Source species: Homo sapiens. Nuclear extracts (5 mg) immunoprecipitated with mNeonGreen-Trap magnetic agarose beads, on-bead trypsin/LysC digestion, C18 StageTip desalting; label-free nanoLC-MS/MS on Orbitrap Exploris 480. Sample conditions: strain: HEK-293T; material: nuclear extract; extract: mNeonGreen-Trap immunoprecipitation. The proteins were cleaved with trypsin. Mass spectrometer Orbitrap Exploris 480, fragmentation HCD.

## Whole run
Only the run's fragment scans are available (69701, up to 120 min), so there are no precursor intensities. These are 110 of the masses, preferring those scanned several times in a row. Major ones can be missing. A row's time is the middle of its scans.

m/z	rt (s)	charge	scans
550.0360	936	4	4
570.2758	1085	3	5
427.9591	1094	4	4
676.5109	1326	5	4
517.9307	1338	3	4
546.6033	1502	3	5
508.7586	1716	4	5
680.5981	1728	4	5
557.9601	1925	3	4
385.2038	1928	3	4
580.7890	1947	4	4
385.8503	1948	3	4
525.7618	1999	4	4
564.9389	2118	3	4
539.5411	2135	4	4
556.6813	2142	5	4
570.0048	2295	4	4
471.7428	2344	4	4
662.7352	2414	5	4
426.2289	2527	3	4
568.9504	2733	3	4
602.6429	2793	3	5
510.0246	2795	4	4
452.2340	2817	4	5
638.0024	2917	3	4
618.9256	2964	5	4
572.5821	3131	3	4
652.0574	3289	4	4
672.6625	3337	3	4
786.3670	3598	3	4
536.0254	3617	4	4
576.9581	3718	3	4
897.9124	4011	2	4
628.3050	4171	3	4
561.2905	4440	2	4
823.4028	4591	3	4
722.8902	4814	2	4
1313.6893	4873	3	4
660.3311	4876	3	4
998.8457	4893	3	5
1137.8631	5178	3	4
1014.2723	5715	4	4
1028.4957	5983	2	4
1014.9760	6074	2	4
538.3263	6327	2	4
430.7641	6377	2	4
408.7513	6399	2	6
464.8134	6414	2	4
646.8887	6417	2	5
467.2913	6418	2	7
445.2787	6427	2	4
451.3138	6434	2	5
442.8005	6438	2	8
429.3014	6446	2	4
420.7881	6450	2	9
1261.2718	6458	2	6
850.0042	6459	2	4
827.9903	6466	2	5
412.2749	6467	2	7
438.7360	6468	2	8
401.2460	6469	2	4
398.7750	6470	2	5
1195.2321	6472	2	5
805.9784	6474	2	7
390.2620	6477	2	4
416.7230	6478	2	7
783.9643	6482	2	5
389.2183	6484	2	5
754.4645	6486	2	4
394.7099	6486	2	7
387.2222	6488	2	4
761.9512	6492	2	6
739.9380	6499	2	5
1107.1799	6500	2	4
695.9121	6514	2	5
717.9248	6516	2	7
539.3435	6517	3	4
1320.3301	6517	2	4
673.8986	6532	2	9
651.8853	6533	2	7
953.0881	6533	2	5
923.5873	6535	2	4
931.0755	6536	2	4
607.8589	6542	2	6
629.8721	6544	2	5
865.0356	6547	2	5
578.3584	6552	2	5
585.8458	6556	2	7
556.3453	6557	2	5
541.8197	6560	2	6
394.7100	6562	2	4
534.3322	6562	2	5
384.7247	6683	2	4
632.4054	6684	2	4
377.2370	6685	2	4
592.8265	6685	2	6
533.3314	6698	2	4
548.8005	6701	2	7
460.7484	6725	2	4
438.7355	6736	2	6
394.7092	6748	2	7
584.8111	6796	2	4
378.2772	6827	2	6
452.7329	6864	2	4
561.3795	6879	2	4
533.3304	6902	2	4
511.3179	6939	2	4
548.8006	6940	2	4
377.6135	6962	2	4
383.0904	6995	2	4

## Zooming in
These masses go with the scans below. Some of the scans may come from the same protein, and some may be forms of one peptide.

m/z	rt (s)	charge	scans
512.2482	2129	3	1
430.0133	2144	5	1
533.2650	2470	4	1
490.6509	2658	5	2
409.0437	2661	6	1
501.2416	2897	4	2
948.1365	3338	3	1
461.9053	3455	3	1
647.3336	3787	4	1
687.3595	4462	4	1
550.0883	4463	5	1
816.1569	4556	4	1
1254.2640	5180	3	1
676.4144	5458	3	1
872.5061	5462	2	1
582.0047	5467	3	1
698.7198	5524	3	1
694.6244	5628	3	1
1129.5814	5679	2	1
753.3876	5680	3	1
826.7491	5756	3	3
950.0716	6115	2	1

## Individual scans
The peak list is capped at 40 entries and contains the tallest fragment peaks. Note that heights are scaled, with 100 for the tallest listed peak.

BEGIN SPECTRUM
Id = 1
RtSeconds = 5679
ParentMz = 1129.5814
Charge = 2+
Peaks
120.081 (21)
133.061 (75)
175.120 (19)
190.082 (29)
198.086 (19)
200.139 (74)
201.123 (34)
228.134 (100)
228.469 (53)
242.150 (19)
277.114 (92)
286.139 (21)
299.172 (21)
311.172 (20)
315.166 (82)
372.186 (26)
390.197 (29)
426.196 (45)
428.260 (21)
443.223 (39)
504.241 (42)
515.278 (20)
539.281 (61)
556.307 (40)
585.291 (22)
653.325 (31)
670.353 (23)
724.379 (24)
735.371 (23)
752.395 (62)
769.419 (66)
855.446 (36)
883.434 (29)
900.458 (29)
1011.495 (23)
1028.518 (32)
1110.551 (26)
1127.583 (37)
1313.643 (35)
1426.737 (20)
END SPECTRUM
Peak labels: 133.061 is y1, 190.082 is y2, 277.114 is y3, 390.197 is y4, 504.241 is y5, 299.172 is b3, 443.223 is b5, 556.307 is b6, 670.353 is b7, 769.419 is b8, 900.458 is b9, 1028.518 is b10, 1127.583 is b11, 1313.643 is b13, 1426.737 is b14, 372.186 is y4-H2O, 426.196 is b5-NH3, 539.281 is b6-NH3, 653.325 is b7-NH3, 752.395 is b8-NH3, 883.434 is b9-NH3, 1011.495 is b10-NH3, 1110.551 is b11-NH3, 200.139 is int IN-CO, 201.123 is int SI, 228.134 is int IN, 242.150 is int LQ, 286.139 is int VAD, 315.166 is int SIN
Peptide call: LANSGINVMQVADLQSINISGN
ID confidence: confident, 99%

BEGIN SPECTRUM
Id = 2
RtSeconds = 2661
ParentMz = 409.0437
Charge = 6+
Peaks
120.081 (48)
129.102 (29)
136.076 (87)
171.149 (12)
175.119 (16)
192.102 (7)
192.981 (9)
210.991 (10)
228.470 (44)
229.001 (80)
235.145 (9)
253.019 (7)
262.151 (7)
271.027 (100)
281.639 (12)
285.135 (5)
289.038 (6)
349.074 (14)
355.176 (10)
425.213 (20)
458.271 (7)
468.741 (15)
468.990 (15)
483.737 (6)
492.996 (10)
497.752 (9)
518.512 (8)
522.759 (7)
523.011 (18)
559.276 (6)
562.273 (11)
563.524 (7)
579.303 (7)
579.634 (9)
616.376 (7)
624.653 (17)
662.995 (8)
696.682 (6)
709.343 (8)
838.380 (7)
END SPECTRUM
Peak labels: 175.119 is y1, 262.151 is y2, 425.213 is y3, 562.273 is y4, 281.639 is y4²⁺, 709.343 is y5, 355.176 is y5²⁺, 838.380 is y6, 483.737 is y7²⁺, 624.653 is y14³⁺, 662.995 is y15³⁺, 696.682 is y16³⁺, 171.149 is a2, 120.081 is Imm-F, 136.076 is Imm-Y
Peptide call: VVYTDHQRLELEKEFHYSR
ID confidence: confident, 99%

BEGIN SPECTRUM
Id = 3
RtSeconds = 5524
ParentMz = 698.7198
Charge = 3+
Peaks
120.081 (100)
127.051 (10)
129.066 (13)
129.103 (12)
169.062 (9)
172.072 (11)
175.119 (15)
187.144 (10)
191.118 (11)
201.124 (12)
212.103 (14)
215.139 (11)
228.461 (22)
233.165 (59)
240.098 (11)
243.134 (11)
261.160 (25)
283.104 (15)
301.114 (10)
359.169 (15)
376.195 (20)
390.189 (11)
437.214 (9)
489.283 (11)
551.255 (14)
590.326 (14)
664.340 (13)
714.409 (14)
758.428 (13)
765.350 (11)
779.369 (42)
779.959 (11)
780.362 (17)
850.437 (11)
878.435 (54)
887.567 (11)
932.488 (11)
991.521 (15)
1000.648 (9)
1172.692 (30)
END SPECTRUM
Peak labels: 887.567 is y8, 1000.648 is y9, 1172.692 is y11, 261.160 is b2, 129.103 is y1-H2O, 233.165 is a2, 120.081 is Imm-F
Peptide call: FLAFESNIGDLASILKVEK
ID confidence: possible, 60%
Could also be: none of these (possible, 40%)

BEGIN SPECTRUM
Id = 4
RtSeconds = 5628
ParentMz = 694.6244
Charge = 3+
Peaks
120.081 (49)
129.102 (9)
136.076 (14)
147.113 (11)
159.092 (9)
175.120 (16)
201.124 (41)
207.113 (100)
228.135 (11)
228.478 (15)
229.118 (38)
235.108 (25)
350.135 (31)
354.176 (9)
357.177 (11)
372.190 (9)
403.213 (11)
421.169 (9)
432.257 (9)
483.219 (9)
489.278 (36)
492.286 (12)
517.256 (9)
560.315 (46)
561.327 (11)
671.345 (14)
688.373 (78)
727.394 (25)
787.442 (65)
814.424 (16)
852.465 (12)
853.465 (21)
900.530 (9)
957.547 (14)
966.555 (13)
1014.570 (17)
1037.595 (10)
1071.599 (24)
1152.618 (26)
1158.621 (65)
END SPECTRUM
Peak labels: -
Peptide call: no confident match

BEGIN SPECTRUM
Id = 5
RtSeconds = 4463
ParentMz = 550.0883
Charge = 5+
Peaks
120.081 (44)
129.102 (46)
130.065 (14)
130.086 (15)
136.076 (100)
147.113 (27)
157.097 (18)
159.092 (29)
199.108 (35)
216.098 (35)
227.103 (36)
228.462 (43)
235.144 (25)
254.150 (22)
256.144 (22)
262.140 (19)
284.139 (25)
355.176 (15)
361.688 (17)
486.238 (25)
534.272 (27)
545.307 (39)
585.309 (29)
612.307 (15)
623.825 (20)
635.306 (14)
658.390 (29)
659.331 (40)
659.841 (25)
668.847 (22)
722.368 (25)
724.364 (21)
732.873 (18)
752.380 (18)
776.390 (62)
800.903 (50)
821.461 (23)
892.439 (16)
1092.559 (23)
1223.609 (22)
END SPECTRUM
Peak labels: 486.238 is y4, 585.309 is y5, 722.368 is y6, 361.688 is y6²⁺, 623.825 is y10²⁺, 659.331 is y11²⁺, 752.380 is y12²⁺, 800.903 is y13²⁺, 534.272 is y13³⁺, 545.307 is b5, 658.390 is b6, 821.461 is b7, 1092.559 is y18-H2O²⁺, 129.102 is int GV-CO, 157.097 is int GV, 199.108 is int PE-CO, 227.103 is int PE, 254.150 is int PGV, 256.144 is int PW-CO, 284.139 is int PW, 355.176 is int PWA, 120.081 is Imm-F, 136.076 is Imm-Y, 159.092 is Imm-W
Peptide call: KYPGVIYVPEPWAFYTLHVSSRH
ID confidence: probable, 90%

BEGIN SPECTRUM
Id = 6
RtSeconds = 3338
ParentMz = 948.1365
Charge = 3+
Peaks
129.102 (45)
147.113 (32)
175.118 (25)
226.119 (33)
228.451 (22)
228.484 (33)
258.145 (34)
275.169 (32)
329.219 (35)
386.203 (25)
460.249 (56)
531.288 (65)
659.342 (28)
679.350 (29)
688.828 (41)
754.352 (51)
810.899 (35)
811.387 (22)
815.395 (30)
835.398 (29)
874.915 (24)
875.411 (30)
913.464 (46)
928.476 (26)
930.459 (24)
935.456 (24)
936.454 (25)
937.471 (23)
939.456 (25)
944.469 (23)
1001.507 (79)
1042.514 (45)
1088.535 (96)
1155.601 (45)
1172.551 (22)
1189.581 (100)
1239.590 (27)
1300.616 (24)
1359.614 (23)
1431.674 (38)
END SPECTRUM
Peak labels: 147.113 is y1, 275.169 is y2, 460.249 is y4, 531.288 is y5, 659.342 is y6, 944.469 is y9, 1001.507 is y10, 1088.535 is y11, 1189.581 is y12, 1431.674 is y14, 815.395 is b9, 928.476 is b10, 1042.514 is b11, 1155.601 is b12, 129.102 is y1-H2O, 258.145 is y2-NH3, 386.203 is y3-NH3, 1172.551 is y12-NH3, 1300.616 is y13-NH3, 835.398 is y16-H2O²⁺, 226.119 is b3-H2O
Peptide call: VSGLQGSDALNIQQNQTSGGS[Formyl]LQAGQQK
ID confidence: probable, 85%
Could also be: none of these (unlikely, 15%)

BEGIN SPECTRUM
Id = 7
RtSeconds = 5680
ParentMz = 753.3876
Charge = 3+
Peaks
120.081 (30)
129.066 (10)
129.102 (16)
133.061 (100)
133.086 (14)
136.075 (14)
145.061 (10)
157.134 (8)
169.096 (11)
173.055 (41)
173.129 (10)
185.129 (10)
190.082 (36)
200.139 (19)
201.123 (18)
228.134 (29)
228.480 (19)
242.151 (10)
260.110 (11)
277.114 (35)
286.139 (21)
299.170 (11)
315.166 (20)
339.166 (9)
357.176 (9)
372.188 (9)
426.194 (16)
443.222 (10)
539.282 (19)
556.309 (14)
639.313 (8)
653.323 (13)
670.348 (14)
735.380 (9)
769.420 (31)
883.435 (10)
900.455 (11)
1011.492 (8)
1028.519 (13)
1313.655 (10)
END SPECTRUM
The same neutral mass as scan 1, at another charge and at about the same time. Recurring here: that scan's b7, b8, b9, b10, b13, y1, y2 and y3.
Peak labels: 133.061 is y1, 190.082 is y2, 277.114 is y3, 185.129 is b2, 299.170 is b3, 443.222 is b5, 556.309 is b6, 670.348 is b7, 769.420 is b8, 900.455 is b9, 1028.519 is b10, 1313.655 is b13, 173.055 is y2-NH3, 372.188 is y4-H2O, 426.194 is b5-NH3, 539.282 is b6-NH3, 653.323 is b7-NH3, 883.435 is b9-NH3, 1011.492 is b10-NH3, 157.134 is a2, 145.061 is int SG, 173.129 is int SI-CO, 200.139 is int IN-CO, 201.123 is int SI, 228.134 is int IN, 242.151 is int LQ, 286.139 is int VAD, 315.166 is int SIN, 357.176 is int DLQ
Peptide call: LANSGINVMQVADLQSINISGN
ID confidence: confident, 99%

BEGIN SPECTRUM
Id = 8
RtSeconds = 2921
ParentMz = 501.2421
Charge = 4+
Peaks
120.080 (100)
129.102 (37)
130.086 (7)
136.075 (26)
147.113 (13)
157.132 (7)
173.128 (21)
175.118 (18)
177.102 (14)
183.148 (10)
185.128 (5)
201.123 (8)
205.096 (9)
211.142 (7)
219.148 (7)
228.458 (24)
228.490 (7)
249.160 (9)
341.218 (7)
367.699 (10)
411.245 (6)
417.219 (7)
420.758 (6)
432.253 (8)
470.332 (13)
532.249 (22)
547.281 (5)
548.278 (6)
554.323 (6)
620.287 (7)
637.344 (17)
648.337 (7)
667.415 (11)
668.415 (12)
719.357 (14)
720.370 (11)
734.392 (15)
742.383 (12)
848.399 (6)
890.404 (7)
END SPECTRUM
Peak labels: 175.118 is y1, 411.245 is y3, 637.344 is y5, 734.392 is y6, 367.699 is y6²⁺, 205.096 is b2, 848.399 is y7-NH3, 177.102 is a2, 120.080 is Imm-F
Peptide call: FGFVDAQKEDMPPEHVR
ID confidence: probable, 90%

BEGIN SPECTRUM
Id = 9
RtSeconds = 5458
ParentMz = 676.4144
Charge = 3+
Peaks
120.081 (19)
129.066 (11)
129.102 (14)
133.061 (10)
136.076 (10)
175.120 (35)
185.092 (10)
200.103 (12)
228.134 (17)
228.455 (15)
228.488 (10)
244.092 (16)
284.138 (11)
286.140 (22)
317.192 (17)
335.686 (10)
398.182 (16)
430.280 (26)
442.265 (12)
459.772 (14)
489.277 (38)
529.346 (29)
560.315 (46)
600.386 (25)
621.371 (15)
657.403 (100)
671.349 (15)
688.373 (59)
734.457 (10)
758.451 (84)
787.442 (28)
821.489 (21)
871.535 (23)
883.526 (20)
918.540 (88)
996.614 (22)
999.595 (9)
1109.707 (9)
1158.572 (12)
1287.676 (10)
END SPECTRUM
Peak labels: 175.120 is y1, 621.371 is y5, 734.457 is y6, 821.489 is y7, 918.540 is y8, 459.772 is y8²⁺, 129.102 is b2²⁺, 883.526 is b8, 442.265 is b8²⁺, 996.614 is b9, 1109.707 is b10, 136.076 is Imm-Y
Peptide call: KKDVILADLLPSLAVYLR
ID confidence: probable, 90%
Likely also present: EDPWNSITSGALTGAVLAAR, charge 3, m/z 677.02; its peaks: 317.192 is y3, 430.280 is y4, 529.346 is y5, 600.386 is y6, 657.403 is y7, 758.451 is y8, 871.535 is y9, 999.595 is y11

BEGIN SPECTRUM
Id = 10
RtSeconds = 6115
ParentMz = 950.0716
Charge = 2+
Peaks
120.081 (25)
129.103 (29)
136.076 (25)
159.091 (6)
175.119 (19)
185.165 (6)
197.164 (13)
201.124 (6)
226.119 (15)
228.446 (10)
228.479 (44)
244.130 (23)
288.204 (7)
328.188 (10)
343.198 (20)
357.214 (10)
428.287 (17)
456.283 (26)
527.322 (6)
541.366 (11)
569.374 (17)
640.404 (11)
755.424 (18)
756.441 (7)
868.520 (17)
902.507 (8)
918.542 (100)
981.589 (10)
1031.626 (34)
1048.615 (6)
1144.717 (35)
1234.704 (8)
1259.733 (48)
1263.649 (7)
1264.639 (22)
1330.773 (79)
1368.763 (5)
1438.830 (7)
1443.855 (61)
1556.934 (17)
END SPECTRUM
Relative to scan 9, the neutral mass is about 128.09 Da lighter. Shared peaks include that scan's y1 and y8. Shifted by that mass: that scan's b8 to 755.424 (b7 here), b9 to 868.520 (b8 here).
Peak labels: 175.119 is y1, 288.204 is y2, 918.542 is y8, 1031.626 is y9, 1144.717 is y10, 1259.733 is y11, 1330.773 is y12, 1443.855 is y13, 1556.934 is y14, 244.130 is b2, 343.198 is b3, 456.283 is b4, 569.374 is b5, 640.404 is b6, 755.424 is b7, 868.520 is b8, 981.589 is b9, 226.119 is b2-H2O, 428.287 is a4, 201.124 is int SL, 328.188 is int DVI, 136.076 is Imm-Y
Peptide call: KDVILADLLPSLAVYLR
ID confidence: confident, 99%

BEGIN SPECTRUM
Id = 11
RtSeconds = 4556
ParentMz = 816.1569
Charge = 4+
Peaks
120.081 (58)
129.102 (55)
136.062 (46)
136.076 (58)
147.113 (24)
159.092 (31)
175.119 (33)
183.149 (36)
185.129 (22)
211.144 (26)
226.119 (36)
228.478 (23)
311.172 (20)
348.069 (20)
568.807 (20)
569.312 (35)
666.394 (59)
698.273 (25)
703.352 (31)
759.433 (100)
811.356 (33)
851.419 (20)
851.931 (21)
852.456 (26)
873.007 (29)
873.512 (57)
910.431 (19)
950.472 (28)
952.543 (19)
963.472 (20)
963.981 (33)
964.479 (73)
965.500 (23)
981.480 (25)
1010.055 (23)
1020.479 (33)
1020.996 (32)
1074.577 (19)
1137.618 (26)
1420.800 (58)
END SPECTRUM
Peak labels: 147.113 is y1, 698.273 is y6, 811.356 is y7, 910.431 is y8, 981.480 is y9, 950.472 is b9, 1020.479 is b18²⁺, 129.102 is y1-H2O, 963.472 is y9-H2O, 136.076 is Imm-Y
Peptide call: LGLHQQGSEPSYLDRTEQLQAVLCSTMEK
ID confidence: probable, 90%

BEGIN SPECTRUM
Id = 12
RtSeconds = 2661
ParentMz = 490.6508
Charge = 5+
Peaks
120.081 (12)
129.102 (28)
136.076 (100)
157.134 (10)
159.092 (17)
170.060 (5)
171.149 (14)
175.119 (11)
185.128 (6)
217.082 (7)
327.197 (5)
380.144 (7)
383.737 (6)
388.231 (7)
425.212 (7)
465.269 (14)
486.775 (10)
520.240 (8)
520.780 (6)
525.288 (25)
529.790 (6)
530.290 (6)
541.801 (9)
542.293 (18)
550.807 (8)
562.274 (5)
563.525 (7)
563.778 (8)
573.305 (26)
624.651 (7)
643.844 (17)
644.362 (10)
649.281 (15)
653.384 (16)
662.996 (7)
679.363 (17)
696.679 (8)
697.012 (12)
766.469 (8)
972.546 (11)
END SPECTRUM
Same neutral mass as scan 2, in a different charge state and at about the same time. The peaks in common include scan 2's y1, y3, y4, y14³⁺, y15³⁺ and y16³⁺.
Peak labels: 175.119 is y1, 425.212 is y3, 562.274 is y4, 624.651 is y14³⁺, 662.996 is y15³⁺, 696.679 is y16³⁺, 171.149 is a2, 380.144 is int YTD, 120.081 is Imm-F, 136.076 is Imm-Y, 697.012 is y16³⁺+i
Peptide call: VVYTDHQRLELEKEFHYSR
ID confidence: probable, 90%
Likely also present: KFEDEYSEYLKHNVR, charge 4, m/z 489.99; its peaks: 388.231 is y3, 520.240 is b4, 525.288 is y4, 649.281 is b5, 653.384 is y5, 766.469 is y6

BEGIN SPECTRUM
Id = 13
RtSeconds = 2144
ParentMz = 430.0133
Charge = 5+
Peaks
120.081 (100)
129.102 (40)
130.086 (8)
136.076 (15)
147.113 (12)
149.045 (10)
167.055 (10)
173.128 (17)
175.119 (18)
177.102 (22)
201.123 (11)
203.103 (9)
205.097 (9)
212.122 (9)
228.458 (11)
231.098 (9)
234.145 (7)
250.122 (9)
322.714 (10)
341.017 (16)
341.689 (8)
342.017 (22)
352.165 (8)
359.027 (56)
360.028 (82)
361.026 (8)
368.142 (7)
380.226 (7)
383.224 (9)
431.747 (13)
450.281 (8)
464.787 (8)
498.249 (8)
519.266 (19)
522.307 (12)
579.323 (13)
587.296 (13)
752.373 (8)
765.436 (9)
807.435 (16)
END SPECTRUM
Peak labels: 147.113 is y1, 765.436 is y6, 383.224 is y6²⁺, 431.747 is y7²⁺, 205.097 is b2, 352.165 is b3, 129.102 is y1-H2O, 130.086 is y1-NH3, 177.102 is a2, 120.081 is Imm-F
Peptide call: FGFVDAQKEDM[Oxidation]PPEHVRK
ID confidence: probable, 90%

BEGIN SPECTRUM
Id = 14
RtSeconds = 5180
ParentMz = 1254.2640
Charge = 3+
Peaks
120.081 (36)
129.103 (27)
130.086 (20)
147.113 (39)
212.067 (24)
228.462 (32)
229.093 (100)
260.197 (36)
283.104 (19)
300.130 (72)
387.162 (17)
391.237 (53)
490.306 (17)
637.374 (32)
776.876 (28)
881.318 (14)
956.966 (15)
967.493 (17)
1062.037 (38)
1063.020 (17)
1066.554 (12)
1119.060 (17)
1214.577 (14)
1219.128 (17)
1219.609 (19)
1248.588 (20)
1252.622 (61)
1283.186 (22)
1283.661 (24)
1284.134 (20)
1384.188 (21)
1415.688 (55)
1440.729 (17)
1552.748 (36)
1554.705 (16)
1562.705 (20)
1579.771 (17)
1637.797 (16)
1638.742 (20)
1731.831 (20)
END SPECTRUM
Peak labels: 147.113 is y1, 260.197 is y2, 391.237 is y3, 490.306 is y4, 637.374 is y5, 967.493 is y8, 1066.554 is y9, 1252.622 is y11, 1415.688 is y12, 1552.748 is y13, 776.876 is y13²⁺, 956.966 is y17²⁺, 1062.037 is y19²⁺, 1119.060 is y20²⁺, 1384.188 is y25²⁺, 1440.729 is y26²⁺, 1579.771 is y28²⁺, 229.093 is b2, 300.130 is b3, 387.162 is b4, 881.318 is b8, 1562.705 is b29²⁺, 129.103 is y1-H2O, 130.086 is y1-NH3, 212.067 is b2-NH3, 283.104 is b3-NH3, 1248.588 is p-NH3³⁺, 120.081 is Imm-F
Peptide call: NNASTDYDLSDKSINPLGGFVHYGEVTNDFVMLK
ID confidence: confident, 99%

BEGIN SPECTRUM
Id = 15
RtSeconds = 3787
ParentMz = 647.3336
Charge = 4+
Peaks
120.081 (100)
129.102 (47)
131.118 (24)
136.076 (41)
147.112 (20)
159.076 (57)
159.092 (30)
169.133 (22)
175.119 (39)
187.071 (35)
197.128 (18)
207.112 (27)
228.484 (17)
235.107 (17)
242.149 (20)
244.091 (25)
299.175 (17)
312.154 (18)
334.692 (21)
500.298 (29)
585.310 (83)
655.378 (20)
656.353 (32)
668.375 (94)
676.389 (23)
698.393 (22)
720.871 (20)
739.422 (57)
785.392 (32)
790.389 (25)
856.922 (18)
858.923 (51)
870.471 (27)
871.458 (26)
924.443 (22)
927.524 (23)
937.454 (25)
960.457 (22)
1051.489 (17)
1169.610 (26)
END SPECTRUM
Peak labels: 175.119 is y1, 656.353 is y11²⁺, 720.871 is y12²⁺, 785.392 is y13²⁺, 858.923 is y14²⁺, 924.443 is y15²⁺, 500.298 is b4, 299.175 is b5²⁺, 668.375 is b6, 334.692 is b6²⁺, 739.422 is b7, 870.471 is b8, 585.310 is y5-NH3, 159.076 is int TG, 169.133 is int VP-CO, 197.128 is int VP, 242.149 is int GIA, 120.081 is Imm-F, 159.092 is Imm-W
Peptide call: RPFVPAAMFEEHRDVTTGIAWR
ID confidence: probable, 90%

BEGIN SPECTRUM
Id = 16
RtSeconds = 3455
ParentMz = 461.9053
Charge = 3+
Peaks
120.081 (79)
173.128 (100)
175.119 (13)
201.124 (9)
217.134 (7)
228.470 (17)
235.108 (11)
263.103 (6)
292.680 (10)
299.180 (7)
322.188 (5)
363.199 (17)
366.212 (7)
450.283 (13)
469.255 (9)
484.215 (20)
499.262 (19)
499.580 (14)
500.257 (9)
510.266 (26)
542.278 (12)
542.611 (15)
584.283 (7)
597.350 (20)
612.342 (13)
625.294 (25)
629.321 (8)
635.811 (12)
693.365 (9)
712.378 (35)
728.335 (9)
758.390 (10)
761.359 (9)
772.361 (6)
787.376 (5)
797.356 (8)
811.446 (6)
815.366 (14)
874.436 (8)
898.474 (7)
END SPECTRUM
Peak labels: 175.119 is y1, 363.199 is y3, 510.266 is y4, 625.294 is y5, 772.361 is y6, 635.811 is y10²⁺, 499.262 is b4, 612.342 is b5, 874.436 is b7, 120.081 is Imm-F
Peptide call: INRDLFDFSTR
ID confidence: confident, 99%
Likely also present: SLQESRPFSVDFFRK, charge 4, m/z 461.49; its peaks: 201.124 is b2, 450.283 is y3, 597.350 is y4, 712.378 is y5, 811.446 is y6, 898.474 is y7

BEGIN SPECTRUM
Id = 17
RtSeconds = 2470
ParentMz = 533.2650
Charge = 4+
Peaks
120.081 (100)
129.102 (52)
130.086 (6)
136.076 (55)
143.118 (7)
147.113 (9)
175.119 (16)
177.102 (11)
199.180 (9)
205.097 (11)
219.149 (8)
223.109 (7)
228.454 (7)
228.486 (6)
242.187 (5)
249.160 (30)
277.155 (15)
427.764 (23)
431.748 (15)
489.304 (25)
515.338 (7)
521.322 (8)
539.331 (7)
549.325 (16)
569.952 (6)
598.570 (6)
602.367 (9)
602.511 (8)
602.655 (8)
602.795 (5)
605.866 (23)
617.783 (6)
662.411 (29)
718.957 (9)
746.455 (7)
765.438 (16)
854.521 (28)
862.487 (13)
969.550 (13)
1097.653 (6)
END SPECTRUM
Compared with scan 13, this peptide measures about 16.00 Da lighter. Shared peaks include that scan's b2, y1, y6 and y7²⁺.
Peak labels: 147.113 is y1, 765.438 is y6, 862.487 is y7, 431.748 is y7²⁺, 205.097 is b2, 129.102 is y1-H2O, 130.086 is y1-NH3, 177.102 is a2, 120.081 is Imm-F
Peptide call: FGFVDAQKEDMPPEHVRK
ID confidence: probable, 90%

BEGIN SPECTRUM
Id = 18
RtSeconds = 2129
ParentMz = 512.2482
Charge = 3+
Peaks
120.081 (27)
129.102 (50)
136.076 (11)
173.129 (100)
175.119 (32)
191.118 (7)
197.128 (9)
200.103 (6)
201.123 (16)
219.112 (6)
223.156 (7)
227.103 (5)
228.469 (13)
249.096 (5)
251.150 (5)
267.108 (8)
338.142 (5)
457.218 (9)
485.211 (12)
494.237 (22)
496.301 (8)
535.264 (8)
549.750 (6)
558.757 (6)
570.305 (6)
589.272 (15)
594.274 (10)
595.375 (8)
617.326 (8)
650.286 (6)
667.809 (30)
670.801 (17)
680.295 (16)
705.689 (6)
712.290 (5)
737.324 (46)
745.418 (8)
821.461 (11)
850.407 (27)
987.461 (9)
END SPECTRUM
Peak labels: 175.119 is y1, 535.264 is y4, 650.286 is y5, 737.324 is y6, 850.407 is y7, 987.461 is y8, 494.237 is y8²⁺, 558.757 is y9²⁺, 594.274 is y10²⁺, 667.809 is y11²⁺, 201.123 is b2, 549.750 is y9-H2O²⁺, 173.129 is a2, 191.118 is int FA-CO, 219.112 is int FA, 223.156 is int HI-CO, 249.096 is int EH-H2O, 251.150 is int HI, 267.108 is int EH, 338.142 is int AEH, 485.211 is int FAEH, 120.081 is Imm-F
Peptide call: TVFAEHISDECKR
ID confidence: confident, 99%

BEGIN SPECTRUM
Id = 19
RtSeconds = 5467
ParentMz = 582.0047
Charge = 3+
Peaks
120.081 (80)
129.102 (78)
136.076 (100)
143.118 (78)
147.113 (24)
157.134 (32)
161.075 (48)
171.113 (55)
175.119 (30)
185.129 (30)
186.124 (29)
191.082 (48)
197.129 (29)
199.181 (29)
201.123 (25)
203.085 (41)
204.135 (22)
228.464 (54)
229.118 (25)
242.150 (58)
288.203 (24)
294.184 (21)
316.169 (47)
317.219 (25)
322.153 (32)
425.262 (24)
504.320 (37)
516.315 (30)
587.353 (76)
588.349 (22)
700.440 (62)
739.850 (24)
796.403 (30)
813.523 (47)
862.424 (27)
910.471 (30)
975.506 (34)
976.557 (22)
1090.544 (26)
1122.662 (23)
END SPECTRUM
Peak labels: 147.113 is y1, 204.135 is y2, 317.219 is y3, 516.315 is y5, 587.353 is y6, 294.184 is y6²⁺, 700.440 is y7, 813.523 is y8, 171.113 is b2, 242.150 is b3, 129.102 is y1-H2O, 186.124 is y2-H2O, 143.118 is a2, 136.076 is Imm-Y
Peptide call: GLALLNGEYLLAAQLGK
ID confidence: confident, 99%
Likely also present: MALIQMGSVEEAVQALIDLHNHDLGENHHLR, charge 6, m/z 582.63; its peaks: 175.119 is y1, 203.085 is b2, 288.203 is y2, 316.169 is b3, 425.262 is y3, 862.424 is y7, 1090.544 is y9

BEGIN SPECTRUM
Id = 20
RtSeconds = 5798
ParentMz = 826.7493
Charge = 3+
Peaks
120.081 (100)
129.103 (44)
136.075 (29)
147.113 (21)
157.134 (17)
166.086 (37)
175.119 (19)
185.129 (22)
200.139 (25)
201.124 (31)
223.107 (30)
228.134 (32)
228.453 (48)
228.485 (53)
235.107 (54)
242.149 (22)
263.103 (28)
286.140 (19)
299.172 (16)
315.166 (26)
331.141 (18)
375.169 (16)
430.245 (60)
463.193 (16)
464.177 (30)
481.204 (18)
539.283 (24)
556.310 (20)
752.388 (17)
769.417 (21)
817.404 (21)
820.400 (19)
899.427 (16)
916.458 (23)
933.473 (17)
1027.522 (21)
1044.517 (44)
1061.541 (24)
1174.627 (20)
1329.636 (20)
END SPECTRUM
Against scan 1, the neutral mass is about 220.08 Da heavier. The peaks in common include scan 1's b3, b6 and b8.
Peak labels: 166.086 is y1, 223.107 is y2, 481.204 is y5, 185.129 is b2, 299.172 is b3, 556.310 is b6, 769.417 is b8, 916.458 is b9, 1044.517 is b10, 1329.636 is b13, 463.193 is y5-H2O, 464.177 is y5-NH3, 539.283 is b6-NH3, 752.388 is b8-NH3, 899.427 is b9-NH3, 157.134 is a2, 200.139 is int IN-CO, 201.124 is int SI, 228.134 is int IN, 242.149 is int LQ, 286.140 is int VAD, 315.166 is int SIN, 375.169 is int VM[Oxidation]Q, 120.081 is Imm-F
Peptide call: LANSGINVM[Oxidation]QVADLQSINISGNGF
ID confidence: probable, 90%

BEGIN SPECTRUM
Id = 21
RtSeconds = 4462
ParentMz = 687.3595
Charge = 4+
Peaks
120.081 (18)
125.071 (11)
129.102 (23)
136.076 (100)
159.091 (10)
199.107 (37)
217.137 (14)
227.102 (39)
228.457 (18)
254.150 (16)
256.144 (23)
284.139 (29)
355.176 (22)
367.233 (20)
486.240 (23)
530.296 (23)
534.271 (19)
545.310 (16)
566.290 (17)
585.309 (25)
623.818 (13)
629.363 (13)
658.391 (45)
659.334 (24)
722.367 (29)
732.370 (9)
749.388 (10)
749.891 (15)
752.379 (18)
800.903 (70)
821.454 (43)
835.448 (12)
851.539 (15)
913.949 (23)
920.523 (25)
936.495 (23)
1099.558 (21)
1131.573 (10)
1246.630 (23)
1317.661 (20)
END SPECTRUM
Same neutral mass as scan 5, at another charge and at about the same time. Shared peaks include that scan's y4, y5, y6, y10²⁺, y11²⁺, y12²⁺, y13²⁺ and y13³⁺.
Peak labels: 486.240 is y4, 585.309 is y5, 722.367 is y6, 835.448 is y7, 936.495 is y8, 1099.558 is y9, 1246.630 is y10, 623.818 is y10²⁺, 1317.661 is y11, 659.334 is y11²⁺, 752.379 is y12²⁺, 800.903 is y13²⁺, 534.271 is y13³⁺, 913.949 is y15²⁺, 545.310 is b5, 658.391 is b6, 821.454 is b7, 920.523 is b8, 199.107 is int PE-CO, 227.102 is int PE, 254.150 is int PGV, 256.144 is int PW-CO, 284.139 is int PW, 355.176 is int PWA, 367.233 is int PGVI, 530.296 is int PGVIY, 629.363 is int PGVIYV, 120.081 is Imm-F, 136.076 is Imm-Y, 159.091 is Imm-W
Peptide call: KYPGVIYVPEPWAFYTLHVSSRH
ID confidence: confident, 99%

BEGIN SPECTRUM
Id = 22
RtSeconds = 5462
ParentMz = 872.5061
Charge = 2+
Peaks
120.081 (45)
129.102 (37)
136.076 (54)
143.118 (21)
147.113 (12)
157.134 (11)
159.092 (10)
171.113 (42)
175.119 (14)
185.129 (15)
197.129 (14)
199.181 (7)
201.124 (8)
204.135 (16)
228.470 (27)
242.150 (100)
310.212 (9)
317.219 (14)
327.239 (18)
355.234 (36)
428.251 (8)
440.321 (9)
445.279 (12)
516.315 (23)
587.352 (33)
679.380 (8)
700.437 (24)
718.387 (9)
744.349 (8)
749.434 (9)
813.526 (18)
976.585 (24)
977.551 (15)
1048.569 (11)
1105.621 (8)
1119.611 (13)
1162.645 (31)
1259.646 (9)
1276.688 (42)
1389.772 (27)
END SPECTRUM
Same neutral mass as scan 19, in a different charge state and at about the same time. The peaks in common include scan 19's b3, y1, y2, y3, y5, y6, y7 and y8.
Peak labels: 147.113 is y1, 204.135 is y2, 317.219 is y3, 445.279 is y4, 516.315 is y5, 587.352 is y6, 700.437 is y7, 813.526 is y8, 976.585 is y9, 1105.621 is y10, 1162.645 is y11, 1276.688 is y12, 1389.772 is y13, 171.113 is b2, 242.150 is b3, 355.234 is b4, 129.102 is y1-H2O, 428.251 is y4-NH3, 143.118 is a2, 327.239 is a4, 157.134 is int LA-CO, 185.129 is int LA, 136.076 is Imm-Y
Peptide call: GLALLNGEYLLAAQLGK
ID confidence: confident, 99%

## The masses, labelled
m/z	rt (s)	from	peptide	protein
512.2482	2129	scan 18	TVFAEHISDECKR	RPL3
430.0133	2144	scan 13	FGFVDAQKEDM[Oxidation]PPEHVRK	PRPF8
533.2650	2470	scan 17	FGFVDAQKEDMPPEHVRK	PRPF8
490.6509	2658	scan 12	VVYTDHQRLELEKEFHYSR	CDX2 (or a close relative)
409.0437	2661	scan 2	VVYTDHQRLELEKEFHYSR	CDX2 (or a close relative)
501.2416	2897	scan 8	FGFVDAQKEDMPPEHVR	PRPF8
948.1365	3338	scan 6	VSGLQGSDALNIQQNQTSGGS[Formyl]LQAGQQK	SP1
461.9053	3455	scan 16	INRDLFDFSTR	WDR18
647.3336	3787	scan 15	RPFVPAAMFEEHRDVTTGIAWR	WDR24
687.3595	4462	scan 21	KYPGVIYVPEPWAFYTLHVSSRH	CLN6
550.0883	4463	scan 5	KYPGVIYVPEPWAFYTLHVSSRH	CLN6
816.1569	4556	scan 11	LGLHQQGSEPSYLDRTEQLQAVLCSTMEK	WDR18
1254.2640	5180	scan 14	NNASTDYDLSDKSINPLGGFVHYGEVTNDFVMLK	RPL3
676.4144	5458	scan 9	KKDVILADLLPSLAVYLR	DHRS7B
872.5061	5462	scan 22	GLALLNGEYLLAAQLGK	WDR18
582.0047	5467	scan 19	GLALLNGEYLLAAQLGK	WDR18
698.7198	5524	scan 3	FLAFESNIGDLASILKVEK (uncertain)	CSTF3, if the peptide is right
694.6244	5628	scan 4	no label	-
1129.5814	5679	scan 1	LANSGINVMQVADLQSINISGN	SP1
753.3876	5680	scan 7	LANSGINVMQVADLQSINISGN	SP1
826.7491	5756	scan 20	LANSGINVM[Oxidation]QVADLQSINISGNGF	SP1
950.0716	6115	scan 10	KDVILADLLPSLAVYLR	DHRS7B

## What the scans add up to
- Scans 1, 6, 7 and 20: 3 peptides of Transcription factor Sp1 (SP1, P08047). These scans cover residues 359-386 and 762-785 of its 785 residues.
- Scans 8, 13 and 17: 2 peptides of Pre-mRNA-processing-splicing factor 8 (PRPF8, Q6P2Q9). These scans cover residues 51-68 of its 2335 residues.
- Scans 9 and 10: 2 peptides of Dehydrogenase/reductase SDR family member 7B (DHRS7B, Q6IAN0). These scans cover residues 284-301 of its 325 residues.
- Scans 11, 16, 19 and 22: 3 peptides of WD repeat-containing protein 18 (WDR18, Q9BV38). These scans cover residues 43-59, 361-389 and 415-425 of its 432 residues.
- Scans 14 and 18: 2 peptides of Large ribosomal subunit protein uL3 (RPL3, P39023). These scans cover residues 104-116 and 301-334 of its 403 residues.